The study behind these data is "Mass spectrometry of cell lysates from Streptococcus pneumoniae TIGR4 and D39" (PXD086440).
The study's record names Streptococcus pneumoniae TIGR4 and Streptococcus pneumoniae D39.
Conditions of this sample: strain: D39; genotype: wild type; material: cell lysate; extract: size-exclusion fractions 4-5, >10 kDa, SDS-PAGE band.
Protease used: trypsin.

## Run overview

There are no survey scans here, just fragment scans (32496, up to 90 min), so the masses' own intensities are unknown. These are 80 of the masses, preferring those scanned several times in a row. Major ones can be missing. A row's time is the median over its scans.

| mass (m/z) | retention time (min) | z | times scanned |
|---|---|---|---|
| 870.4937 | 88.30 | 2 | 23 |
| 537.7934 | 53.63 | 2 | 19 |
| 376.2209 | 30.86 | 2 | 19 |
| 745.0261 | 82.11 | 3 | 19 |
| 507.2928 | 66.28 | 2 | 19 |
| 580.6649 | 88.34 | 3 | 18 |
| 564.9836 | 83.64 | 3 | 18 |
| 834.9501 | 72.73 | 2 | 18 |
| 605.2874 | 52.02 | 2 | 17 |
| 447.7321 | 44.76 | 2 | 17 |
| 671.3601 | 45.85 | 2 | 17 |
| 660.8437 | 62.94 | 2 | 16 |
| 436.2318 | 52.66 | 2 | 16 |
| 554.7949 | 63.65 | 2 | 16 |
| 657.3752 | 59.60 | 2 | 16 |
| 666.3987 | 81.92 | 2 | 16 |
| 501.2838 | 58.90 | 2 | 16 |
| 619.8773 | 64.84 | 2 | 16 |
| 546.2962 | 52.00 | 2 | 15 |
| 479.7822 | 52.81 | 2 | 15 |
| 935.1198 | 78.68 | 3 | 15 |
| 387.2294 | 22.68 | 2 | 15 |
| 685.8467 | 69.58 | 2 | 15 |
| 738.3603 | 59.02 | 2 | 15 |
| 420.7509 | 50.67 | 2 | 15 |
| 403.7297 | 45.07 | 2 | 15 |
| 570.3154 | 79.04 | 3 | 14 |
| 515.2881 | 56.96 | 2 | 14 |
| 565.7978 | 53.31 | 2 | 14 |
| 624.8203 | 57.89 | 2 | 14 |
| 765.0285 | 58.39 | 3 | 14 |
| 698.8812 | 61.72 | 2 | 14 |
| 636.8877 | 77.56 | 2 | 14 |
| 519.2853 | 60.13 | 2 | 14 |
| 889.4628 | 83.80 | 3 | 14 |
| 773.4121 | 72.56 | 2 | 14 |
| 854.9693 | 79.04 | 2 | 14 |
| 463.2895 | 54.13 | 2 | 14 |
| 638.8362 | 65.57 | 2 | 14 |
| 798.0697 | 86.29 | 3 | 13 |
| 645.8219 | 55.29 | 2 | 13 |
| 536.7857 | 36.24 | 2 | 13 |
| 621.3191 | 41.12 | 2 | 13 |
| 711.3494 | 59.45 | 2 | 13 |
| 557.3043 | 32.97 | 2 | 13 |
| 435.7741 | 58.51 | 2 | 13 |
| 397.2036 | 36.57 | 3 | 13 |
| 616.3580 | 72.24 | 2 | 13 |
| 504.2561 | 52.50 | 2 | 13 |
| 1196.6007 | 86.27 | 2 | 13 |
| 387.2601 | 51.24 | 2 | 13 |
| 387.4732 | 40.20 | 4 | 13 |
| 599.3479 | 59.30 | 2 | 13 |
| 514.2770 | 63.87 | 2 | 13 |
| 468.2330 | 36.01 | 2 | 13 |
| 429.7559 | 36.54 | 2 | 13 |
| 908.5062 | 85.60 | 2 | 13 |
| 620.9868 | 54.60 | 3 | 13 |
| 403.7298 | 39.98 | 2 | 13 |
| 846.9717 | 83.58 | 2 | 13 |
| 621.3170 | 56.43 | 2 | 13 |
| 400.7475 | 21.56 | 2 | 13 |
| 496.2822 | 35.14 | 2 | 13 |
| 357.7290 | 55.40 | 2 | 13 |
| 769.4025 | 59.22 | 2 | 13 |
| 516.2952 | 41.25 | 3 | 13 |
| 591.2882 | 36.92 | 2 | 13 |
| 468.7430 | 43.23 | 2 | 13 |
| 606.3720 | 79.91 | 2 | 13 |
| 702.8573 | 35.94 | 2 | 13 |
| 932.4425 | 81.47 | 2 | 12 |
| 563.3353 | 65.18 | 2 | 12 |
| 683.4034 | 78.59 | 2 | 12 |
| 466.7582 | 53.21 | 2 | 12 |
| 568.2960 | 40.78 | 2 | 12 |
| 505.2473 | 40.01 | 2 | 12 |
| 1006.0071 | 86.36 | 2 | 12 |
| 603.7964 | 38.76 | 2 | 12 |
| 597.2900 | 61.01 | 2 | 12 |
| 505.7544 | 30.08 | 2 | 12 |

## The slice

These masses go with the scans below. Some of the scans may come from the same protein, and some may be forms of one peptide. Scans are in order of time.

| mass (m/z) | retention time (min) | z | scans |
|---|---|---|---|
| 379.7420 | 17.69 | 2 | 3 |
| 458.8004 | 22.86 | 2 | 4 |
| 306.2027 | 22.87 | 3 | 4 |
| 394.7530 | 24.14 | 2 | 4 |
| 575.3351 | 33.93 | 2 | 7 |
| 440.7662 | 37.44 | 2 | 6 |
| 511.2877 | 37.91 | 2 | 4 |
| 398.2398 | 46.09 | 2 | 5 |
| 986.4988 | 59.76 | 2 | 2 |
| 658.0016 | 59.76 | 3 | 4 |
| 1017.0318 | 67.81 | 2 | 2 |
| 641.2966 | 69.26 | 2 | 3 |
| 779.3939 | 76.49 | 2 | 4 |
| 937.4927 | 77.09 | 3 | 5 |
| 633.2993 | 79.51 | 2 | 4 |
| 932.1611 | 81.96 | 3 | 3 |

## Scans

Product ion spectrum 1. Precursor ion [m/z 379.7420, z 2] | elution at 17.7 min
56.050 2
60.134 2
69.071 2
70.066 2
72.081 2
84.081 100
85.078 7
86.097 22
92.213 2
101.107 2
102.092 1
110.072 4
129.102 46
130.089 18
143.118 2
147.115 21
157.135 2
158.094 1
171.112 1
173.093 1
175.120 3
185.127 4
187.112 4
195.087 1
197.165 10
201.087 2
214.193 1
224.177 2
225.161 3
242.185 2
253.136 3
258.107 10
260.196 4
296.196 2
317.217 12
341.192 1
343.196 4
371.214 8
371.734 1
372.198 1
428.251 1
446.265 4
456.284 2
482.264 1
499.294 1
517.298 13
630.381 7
Interpreted peaks: y1 147.115; y2 260.196; y3 317.217; y4 446.265; y5 517.298; y6 630.381; b2 242.185; b5 499.294; y1-H2O 129.102; y4-H2O 428.251; b2-H2O 224.177; b2-NH3 225.161; b3-NH3 296.196; b5-NH3 482.264; a1 101.107; a2 214.193; int. AEG 258.107; imm(K-NH3) 84.081; imm(L/I) 86.097
Assignment: KLAEGLK, probability 99%

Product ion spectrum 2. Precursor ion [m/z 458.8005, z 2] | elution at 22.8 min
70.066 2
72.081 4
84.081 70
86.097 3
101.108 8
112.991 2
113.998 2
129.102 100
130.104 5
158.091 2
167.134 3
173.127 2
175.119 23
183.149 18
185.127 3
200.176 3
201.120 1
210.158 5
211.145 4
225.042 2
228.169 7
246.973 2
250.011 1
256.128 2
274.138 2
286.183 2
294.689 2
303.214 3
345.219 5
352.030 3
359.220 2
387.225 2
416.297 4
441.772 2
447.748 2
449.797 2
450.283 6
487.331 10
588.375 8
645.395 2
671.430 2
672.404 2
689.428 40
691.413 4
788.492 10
Interpreted peaks: y1 175.119; y2 303.214; y3 416.297; y4 487.331; y5 588.375; y6 689.428; y6^2 345.219; y7 788.492; b2 228.169; y1-NH3 158.091; y2-NH3 286.183; y6-H2O 671.430; y6-NH3 672.404; b2-H2O 210.158; b2-NH3 211.145; a1 101.108; a2 200.176; prec-H2O^2 449.797; prec-NH3^2 450.283; int. TTA-H2O 256.128; int. TTA 274.138; int. TTAI 387.225; imm(V) 72.081; imm(K-NH3) 84.081; imm(L/I) 86.097
Assignment: KVTTAIKR, probability 99%

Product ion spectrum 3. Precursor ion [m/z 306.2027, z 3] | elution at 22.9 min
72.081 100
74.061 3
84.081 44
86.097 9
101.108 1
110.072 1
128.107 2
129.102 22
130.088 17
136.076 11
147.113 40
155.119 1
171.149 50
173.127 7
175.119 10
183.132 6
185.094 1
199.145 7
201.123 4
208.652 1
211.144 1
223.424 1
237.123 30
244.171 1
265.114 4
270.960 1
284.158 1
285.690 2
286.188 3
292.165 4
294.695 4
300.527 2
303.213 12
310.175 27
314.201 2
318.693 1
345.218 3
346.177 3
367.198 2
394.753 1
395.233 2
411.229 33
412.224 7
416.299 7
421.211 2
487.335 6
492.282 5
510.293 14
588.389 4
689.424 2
The same neutral mass as scan 2, at another charge and at about the same time. The peaks in common include that scan's y1, y2, y3, y4, y5, y6 and y6^2.
Interpreted peaks: y1 175.119; y2 303.213; y3 416.299; y3^2 208.652; y4 487.335; y4^2 244.171; y5 588.389; y5^2 294.695; y6 689.424; y6^2 345.218; y7^2 394.753; y2-NH3 286.188; y5-H2O^2 285.690; b2-NH3 211.144; a1 101.108; prec-NH3^3 300.527; imm(V) 72.081; imm(T) 74.061; imm(K-NH3) 84.081; imm(L/I) 86.097
Assignment: KVTTAIKR, probability 99%

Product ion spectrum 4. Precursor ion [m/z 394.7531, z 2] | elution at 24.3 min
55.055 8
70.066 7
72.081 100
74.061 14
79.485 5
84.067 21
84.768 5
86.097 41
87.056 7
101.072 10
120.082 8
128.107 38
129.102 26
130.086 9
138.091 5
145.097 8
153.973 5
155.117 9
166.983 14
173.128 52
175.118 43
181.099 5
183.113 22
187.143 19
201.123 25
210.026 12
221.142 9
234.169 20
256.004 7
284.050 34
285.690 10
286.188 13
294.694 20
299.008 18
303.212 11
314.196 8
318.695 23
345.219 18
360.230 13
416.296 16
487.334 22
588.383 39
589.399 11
Compared with scan 3, this peptide measures about 128.09 Da lighter. Recurring here: scan 3's y1, y2, y3, y4, y5, y5^2 and y6^2.
Interpreted peaks: y1 175.118; y2 303.212; y3 416.296; y4 487.334; y5 588.383; y5^2 294.694; y6^2 345.219; b2 201.123; y2-NH3 286.188; y5-H2O^2 285.690; b2-H2O 183.113; a2 173.128; imm(V) 72.081; imm(T) 74.061; imm(L/I) 86.097
Assignment: VTTAIKR, probability 99%

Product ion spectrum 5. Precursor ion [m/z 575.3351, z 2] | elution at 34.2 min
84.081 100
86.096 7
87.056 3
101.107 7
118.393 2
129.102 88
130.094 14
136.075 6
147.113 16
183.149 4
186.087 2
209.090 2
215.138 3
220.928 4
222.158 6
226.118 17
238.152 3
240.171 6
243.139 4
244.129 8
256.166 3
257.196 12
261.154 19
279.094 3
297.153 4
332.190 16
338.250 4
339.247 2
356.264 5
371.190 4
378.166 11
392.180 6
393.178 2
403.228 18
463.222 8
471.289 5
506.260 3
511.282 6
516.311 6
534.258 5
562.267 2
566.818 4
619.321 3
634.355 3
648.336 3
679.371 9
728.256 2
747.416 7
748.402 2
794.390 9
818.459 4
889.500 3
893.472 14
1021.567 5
Interpreted peaks: y1 147.113; y2 261.154; y3 332.190; y4 403.228; y5 516.311; y6 679.371; y7 794.390; y8 893.472; y9 1021.567; y9^2 511.282; b2 257.196; b3 356.264; b4 471.289; b5 634.355; b7 818.459; b8 889.500; y1-H2O 129.102; y2-NH3 244.129; b2-NH3 240.171; b3-H2O 338.250; a1 101.107; prec-NH3^2 566.818; int. IAA 256.166; int. VDY 378.166; int. DYI 392.180; int. KVDY 506.260; imm(K-NH3) 84.081; imm(L/I) 86.096; imm(N) 87.056; imm(Y) 136.075
Assignment: KKVDYIAANK, probability 99%

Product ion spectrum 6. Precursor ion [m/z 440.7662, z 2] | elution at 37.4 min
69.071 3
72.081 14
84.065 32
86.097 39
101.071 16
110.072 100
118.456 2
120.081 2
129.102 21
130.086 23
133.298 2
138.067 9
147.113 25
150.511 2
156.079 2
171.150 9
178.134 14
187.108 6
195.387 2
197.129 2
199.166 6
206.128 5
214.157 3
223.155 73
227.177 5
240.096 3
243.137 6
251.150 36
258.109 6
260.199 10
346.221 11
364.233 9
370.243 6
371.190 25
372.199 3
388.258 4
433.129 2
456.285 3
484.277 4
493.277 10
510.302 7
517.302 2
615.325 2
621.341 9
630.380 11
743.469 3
Interpreted peaks: y1 147.113; y2 260.199; y3 388.258; y4 517.302; y5 630.380; y6 743.469; b2 251.150; b3 364.233; b4 493.277; b5 621.341; y1-H2O 129.102; y1-NH3 130.086; y3-H2O 370.243; b3-H2O 346.221; a2 223.155; int. IL 227.177; int. EQ-H2O 240.096; int. LE 243.137; int. EQ 258.109; int. LEQ 371.190; int. ILEQ 484.277; imm(L/I) 86.097; imm(Q) 101.071; imm(H) 110.072
Assignment: HILEQIK, probability 99%

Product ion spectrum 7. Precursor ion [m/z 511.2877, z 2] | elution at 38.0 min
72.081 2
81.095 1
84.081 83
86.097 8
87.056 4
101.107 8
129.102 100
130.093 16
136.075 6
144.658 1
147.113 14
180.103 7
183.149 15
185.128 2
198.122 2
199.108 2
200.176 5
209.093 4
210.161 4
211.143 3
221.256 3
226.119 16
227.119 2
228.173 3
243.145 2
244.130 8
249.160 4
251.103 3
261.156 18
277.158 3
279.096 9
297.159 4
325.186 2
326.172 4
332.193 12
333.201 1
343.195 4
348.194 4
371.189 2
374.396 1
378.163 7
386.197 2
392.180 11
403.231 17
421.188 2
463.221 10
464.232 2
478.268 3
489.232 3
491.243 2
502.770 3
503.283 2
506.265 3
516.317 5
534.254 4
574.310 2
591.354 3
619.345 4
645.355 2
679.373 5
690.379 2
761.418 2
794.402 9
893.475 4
Compared with scan 5, the neutral mass is about 128.09 Da lighter. The peaks in common include that scan's y1, y2, y3, y4, y5, y6, y7 and y8. Moved by the same mass: that scan's b3 to 228.173 (b2 here), b4 to 343.195 (b3 here), b5 to 506.265 (b4 here), b7 to 690.379 (b6 here), b8 to 761.418 (b7 here).
Interpreted peaks: y1 147.113; y2 261.156; y3 332.193; y4 403.231; y5 516.317; y6 679.373; y7 794.402; y8 893.475; b2 228.173; b3 343.195; b4 506.265; b5 619.345; b6 690.379; b7 761.418; y1-H2O 129.102; y2-H2O 243.145; y2-NH3 244.130; y4-NH3 386.197; b2-H2O 210.161; b2-NH3 211.143; b3-H2O 325.186; b3-NH3 326.172; b4-NH3 489.232; a1 101.107; a2 200.176; a4 478.268; a5 591.354; prec-NH3^2 502.770; int. YIA 348.194; int. VDY 378.163; int. DYI 392.180; int. DYIA 463.221; imm(V) 72.081; imm(K-NH3) 84.081; imm(L/I) 86.097; imm(N) 87.056; imm(Y) 136.075
Assignment: KVDYIAANK, probability 99%

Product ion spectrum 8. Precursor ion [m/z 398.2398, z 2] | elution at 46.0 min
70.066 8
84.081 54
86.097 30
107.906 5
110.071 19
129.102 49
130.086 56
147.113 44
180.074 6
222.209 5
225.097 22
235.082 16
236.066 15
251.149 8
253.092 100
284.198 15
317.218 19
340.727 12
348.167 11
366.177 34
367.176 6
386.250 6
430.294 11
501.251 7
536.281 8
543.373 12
Interpreted peaks: y1 147.113; y3 317.218; y6^2 340.727; b2 253.092; b3 366.177; b5 536.281; y1-H2O 129.102; y1-NH3 130.086; b2-H2O 235.082; b3-H2O 348.167; a2 225.097; int. HL 251.149; int. LLG 284.198; imm(K-NH3) 84.081; imm(L/I) 86.097; imm(H) 110.071
Assignment: DHLLGLK, probability 90%

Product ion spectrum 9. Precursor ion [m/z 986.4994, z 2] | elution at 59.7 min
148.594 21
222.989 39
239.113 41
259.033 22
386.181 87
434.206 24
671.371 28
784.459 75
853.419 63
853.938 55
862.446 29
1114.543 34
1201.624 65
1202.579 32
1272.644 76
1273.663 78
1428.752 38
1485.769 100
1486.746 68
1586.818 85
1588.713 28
Interpreted peaks: y6 671.371; y7 784.459; y11 1201.624; y12 1272.644; y14 1428.752; y15 1485.769; y16 1586.818; y17^2 862.446; b3 386.181; y17-H2O^2 853.419; y17-NH3^2 853.938; int. HT 239.113
Assignment: TFHTGGVASNTDITQGLPR, probability 90%

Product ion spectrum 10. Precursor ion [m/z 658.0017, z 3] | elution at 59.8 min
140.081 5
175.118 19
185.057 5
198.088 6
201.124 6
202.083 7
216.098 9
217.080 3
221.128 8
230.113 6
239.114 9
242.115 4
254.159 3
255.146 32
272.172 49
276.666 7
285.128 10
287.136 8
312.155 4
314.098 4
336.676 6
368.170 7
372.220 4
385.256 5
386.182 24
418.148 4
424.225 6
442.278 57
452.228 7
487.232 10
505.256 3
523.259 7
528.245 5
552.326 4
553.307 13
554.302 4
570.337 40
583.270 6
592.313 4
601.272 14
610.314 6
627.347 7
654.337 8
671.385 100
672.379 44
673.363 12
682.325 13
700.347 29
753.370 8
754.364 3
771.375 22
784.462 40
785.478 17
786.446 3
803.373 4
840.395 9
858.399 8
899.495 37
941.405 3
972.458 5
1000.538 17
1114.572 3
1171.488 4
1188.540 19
The same neutral mass as scan 9, in a different charge state and at about the same time. Shared peaks include that scan's b3, y6 and y7.
Interpreted peaks: y1 175.118; y2 272.172; y3 385.256; y4 442.278; y5 570.337; y6 671.385; y7 784.462; y8 899.495; y9 1000.538; y10 1114.572; b3 386.182; b4 487.232; b6 601.272; b7 700.347; b8 771.375; b9 858.399; b10 972.458; b12 1188.540; y2-H2O 254.159; y2-NH3 255.146; y5-NH3 553.307; y11-H2O^2 592.313; b3-H2O 368.170; b6-H2O 583.270; b7-H2O 682.325; b8-H2O 753.370; b9-H2O 840.395; b11-H2O^2 528.245; b12-NH3 1171.488; a2 221.128; int. NT-H2O 198.088; int. SN 202.083; int. NT 216.098; int. TD 217.080; int. TQ 230.113; int. HT 239.114; int. TQG 287.136
Assignment: TFHTGGVASNTDITQGLPR, probability 99%

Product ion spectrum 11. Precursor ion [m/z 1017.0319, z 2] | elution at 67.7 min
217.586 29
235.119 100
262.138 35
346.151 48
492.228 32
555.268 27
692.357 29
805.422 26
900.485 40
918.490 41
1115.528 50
Interpreted peaks: y2 262.138; y4 492.228; b2 235.119; b8 805.422; b9 918.490; b3-H2O 346.151; b9-H2O 900.485
Assignment: HPETGAVIIGPNELITEDK, probability 90%

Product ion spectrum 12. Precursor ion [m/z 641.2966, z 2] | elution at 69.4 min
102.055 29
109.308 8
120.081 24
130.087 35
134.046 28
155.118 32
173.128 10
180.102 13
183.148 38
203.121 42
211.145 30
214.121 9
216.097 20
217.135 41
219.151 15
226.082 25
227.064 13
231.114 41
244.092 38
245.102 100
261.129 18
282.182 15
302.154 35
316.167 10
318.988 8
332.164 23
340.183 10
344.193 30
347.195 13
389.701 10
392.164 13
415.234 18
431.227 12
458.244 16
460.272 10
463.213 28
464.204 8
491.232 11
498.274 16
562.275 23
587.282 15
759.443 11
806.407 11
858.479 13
Interpreted peaks: y1 134.046; b2 231.114; b3 302.154; b4 415.234; b5 562.275; b7 806.407; b5-CH4SO 498.274; a2 203.121; int. MAL 316.167; int. ALM(+15.99) 332.164; int. M(+15.99)PF 392.164; int. PFVN 458.244; int. M(+15.99)PFV 491.232; int. PFVNE 587.282; imm(E) 102.055; imm(F) 120.081
Assignment: VMALM(+15.99)PFVNED, probability 99%

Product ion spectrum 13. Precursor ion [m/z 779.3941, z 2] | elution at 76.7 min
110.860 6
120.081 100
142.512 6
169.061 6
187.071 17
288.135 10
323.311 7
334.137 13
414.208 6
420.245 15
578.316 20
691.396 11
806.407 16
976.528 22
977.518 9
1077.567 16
Interpreted peaks: y4 420.245; y6 578.316; y7 691.396; y10 976.528; y11 1077.567; b2 187.071; b3 334.137; b2-H2O 169.061; imm(F) 120.081
Assignment: EGFFTGLDIGTSSVK, probability 99%

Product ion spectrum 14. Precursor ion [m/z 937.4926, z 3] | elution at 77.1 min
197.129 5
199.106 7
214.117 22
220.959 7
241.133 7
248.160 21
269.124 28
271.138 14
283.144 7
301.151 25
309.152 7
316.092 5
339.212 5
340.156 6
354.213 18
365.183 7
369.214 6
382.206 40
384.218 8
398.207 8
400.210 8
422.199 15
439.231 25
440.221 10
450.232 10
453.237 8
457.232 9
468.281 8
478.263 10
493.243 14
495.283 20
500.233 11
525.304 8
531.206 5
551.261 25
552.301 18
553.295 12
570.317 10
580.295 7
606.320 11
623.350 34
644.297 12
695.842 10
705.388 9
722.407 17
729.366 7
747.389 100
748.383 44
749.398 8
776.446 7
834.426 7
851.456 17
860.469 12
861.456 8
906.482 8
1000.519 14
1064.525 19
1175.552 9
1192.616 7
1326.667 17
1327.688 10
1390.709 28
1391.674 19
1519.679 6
Interpreted peaks: y2 248.160; y5 551.261; y7 747.389; y8 860.469; y10 1064.525; y13 1390.709; y13^2 695.842; b3 301.151; b5 457.232; b6 570.317; y7-H2O 729.366; y11-NH3 1175.552; b3-H2O 283.144; b4-H2O 382.206; b5-H2O 439.231; b5-NH3 440.221; b6-NH3 553.295; int. PGN 269.124; int. NVG 271.138; int. PVTSD 500.233; int. PGNLLQ 623.350
Assignment: SVNVGLPGNLLQVEPTQGM(+15.99)IPVTSDTK, probability 90%

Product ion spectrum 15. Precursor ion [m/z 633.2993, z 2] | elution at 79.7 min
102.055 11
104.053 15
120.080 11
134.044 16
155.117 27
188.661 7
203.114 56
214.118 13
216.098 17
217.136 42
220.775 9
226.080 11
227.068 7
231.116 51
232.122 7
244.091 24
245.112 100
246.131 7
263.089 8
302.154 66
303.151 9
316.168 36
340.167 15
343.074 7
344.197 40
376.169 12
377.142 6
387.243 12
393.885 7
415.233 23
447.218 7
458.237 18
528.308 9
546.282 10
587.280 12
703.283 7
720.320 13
Relative to scan 12, this peptide measures about 15.99 Da lighter. The peaks in common include scan 12's b2, b3, b4 and y1. Shifted by that mass: scan 12's b5 to 546.282.
Interpreted peaks: y1 134.044; y2 263.089; y6 720.320; b2 231.116; b3 302.154; b4 415.233; b5 546.282; y6-NH3 703.283; a4 387.243; int. MAL 316.168; int. PFV 344.197; int. MPF 376.169; int. PFVN 458.237; int. PFVNE 587.280; imm(E) 102.055; imm(M) 104.053; imm(F) 120.080; b2+i 232.122
Assignment: VMALMPFVNED, probability 99%

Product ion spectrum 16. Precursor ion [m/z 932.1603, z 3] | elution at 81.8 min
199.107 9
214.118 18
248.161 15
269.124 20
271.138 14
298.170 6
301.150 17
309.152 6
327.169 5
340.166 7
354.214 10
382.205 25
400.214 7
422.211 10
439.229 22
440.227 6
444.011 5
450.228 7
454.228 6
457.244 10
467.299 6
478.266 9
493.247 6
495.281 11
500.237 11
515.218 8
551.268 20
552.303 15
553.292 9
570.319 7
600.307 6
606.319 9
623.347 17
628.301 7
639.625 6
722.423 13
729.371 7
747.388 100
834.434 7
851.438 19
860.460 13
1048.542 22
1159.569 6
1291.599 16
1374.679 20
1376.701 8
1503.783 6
Against scan 14, this peptide measures about 16.00 Da lighter. Recurring here: that scan's b3, b5, b6, y2, y5, y7 and y8. Moved by the same mass: that scan's y10 to 1048.542.
Interpreted peaks: y2 248.161; y4 450.228; y5 551.268; y7 747.388; y8 860.460; y10 1048.542; y13 1374.679; b3 301.150; b4 400.214; b5 457.244; b6 570.319; y7-H2O 729.371; y11-NH3 1159.569; b4-H2O 382.205; b5-H2O 439.229; b6-H2O 552.303; b6-NH3 553.292; int. PT 199.107; int. VN 214.118; int. PGN 269.124; int. NVG 271.138; int. PTQ 327.169; int. QVEP 454.228; int. PVTSD 500.237; int. PGNLLQ 623.347
Assignment: SVNVGLPGNLLQVEPTQGMIPVTSDTK, probability 90%

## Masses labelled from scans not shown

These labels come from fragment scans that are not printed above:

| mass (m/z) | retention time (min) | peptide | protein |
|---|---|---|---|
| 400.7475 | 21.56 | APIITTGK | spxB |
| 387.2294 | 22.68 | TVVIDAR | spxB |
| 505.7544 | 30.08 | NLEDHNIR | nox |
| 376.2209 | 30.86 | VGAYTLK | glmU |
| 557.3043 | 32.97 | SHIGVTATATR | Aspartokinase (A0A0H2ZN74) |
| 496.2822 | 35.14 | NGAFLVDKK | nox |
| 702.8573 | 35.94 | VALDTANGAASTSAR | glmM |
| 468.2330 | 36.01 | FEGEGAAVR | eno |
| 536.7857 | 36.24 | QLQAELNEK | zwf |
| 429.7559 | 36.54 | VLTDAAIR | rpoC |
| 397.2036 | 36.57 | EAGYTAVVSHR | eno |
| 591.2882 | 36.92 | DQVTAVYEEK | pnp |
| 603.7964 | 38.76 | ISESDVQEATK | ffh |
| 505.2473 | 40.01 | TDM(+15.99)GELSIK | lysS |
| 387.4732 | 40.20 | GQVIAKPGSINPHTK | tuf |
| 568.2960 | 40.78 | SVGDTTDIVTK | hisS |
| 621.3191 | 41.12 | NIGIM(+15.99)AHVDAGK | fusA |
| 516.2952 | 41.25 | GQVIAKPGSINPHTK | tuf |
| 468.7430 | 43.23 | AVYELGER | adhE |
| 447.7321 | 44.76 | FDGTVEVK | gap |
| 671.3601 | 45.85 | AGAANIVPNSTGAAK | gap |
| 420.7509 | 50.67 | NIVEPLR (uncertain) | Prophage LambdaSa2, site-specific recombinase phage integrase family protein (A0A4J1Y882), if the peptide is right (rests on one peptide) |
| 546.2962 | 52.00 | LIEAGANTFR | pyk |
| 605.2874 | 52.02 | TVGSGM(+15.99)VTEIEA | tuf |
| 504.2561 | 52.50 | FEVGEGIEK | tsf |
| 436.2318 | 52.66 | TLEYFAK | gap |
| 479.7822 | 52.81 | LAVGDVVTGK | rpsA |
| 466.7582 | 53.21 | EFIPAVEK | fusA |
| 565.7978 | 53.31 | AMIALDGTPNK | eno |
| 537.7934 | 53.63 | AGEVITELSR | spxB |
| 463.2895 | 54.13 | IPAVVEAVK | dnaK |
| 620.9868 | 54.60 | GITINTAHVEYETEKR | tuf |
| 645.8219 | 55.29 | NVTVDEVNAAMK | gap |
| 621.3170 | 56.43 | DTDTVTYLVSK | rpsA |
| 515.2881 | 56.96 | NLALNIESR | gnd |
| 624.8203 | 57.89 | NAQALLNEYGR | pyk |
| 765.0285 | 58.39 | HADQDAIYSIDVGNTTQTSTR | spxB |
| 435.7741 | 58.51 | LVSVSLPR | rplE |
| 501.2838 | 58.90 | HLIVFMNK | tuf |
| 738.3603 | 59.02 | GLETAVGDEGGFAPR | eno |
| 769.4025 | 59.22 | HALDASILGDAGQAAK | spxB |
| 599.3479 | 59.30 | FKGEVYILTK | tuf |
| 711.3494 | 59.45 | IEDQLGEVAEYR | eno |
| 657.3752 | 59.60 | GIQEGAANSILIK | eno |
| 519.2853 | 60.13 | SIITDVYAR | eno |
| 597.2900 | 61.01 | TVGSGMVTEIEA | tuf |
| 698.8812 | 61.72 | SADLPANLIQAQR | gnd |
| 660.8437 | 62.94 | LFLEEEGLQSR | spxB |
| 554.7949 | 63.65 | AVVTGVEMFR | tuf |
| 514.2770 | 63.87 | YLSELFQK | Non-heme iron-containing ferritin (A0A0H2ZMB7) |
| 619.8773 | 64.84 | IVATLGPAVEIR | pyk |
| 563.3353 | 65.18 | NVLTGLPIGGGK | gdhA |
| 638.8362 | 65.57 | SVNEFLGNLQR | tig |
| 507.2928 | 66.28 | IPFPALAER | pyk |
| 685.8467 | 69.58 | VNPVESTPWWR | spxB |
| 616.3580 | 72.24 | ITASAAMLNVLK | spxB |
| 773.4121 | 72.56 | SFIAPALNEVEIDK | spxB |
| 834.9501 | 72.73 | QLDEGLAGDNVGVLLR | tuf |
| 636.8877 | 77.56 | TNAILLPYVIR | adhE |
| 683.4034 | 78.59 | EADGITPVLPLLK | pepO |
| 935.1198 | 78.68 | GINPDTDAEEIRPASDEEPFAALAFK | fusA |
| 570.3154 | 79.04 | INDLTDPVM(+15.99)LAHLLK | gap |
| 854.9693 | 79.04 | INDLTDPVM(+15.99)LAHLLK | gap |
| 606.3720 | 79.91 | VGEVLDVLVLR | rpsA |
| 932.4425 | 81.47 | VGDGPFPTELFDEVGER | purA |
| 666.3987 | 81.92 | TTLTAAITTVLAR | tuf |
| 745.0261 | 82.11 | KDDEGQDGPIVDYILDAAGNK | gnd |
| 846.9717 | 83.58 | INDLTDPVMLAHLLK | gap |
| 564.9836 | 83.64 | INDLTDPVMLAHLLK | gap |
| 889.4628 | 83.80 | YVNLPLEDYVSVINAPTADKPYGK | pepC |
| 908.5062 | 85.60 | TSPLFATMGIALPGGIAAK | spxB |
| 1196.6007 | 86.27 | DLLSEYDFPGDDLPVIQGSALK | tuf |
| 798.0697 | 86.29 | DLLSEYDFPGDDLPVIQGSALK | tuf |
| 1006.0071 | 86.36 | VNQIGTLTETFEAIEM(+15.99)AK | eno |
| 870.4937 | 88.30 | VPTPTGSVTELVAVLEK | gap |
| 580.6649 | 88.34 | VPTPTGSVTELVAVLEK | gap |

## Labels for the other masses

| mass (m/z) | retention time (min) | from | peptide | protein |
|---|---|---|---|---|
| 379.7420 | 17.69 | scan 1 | KLAEGLK | ftsA |
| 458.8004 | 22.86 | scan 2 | KVTTAIKR | rpsR |
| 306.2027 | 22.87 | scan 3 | KVTTAIKR | rpsR |
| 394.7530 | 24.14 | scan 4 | VTTAIKR | rpsR |
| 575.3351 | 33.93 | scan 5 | KKVDYIAANK | rpsR |
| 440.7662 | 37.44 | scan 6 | HILEQIK | ftsA |
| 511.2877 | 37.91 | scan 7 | KVDYIAANK | rpsR |
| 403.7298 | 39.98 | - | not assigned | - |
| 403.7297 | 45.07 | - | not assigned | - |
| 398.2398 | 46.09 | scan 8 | DHLLGLK | rpoC |
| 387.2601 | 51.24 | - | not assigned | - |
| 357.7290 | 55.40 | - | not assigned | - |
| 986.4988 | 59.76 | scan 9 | TFHTGGVASNTDITQGLPR | rpoC |
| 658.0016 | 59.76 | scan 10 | TFHTGGVASNTDITQGLPR | rpoC |
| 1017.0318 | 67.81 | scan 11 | HPETGAVIIGPNELITEDK | rpoC |
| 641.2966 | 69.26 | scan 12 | VMALM(+15.99)PFVNED | rpsR |
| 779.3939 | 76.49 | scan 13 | EGFFTGLDIGTSSVK | ftsA |
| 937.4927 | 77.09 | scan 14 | SVNVGLPGNLLQVEPTQGM(+15.99)IPVTSDTK | ftsA |
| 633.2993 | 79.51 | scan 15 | VMALMPFVNED | rpsR |
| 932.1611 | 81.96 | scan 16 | SVNVGLPGNLLQVEPTQGMIPVTSDTK | ftsA |

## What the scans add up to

- Scans 1, 6, 13, 14 and 16: 4 peptides of Cell division protein FtsA (ftsA, A0A0H2ZPT5). These scans cover residues 4-18, 74-100, 250-256 and 300-306 of its 457 residues.
- Scans 2, 3, 4, 5, 7, 12 and 15: 5 peptides of Small ribosomal subunit protein bS18 (rpsR, Q04JL0). These scans cover residues 13-22, 59-66 and 69-79 of its 79 residues.
- Scans 8, 9, 10 and 11: 3 peptides of DNA-directed RNA polymerase subunit beta' (rpoC, Q04IK7). These scans cover residues 854-872, 938-956 and 1158-1164 of its 1225 residues.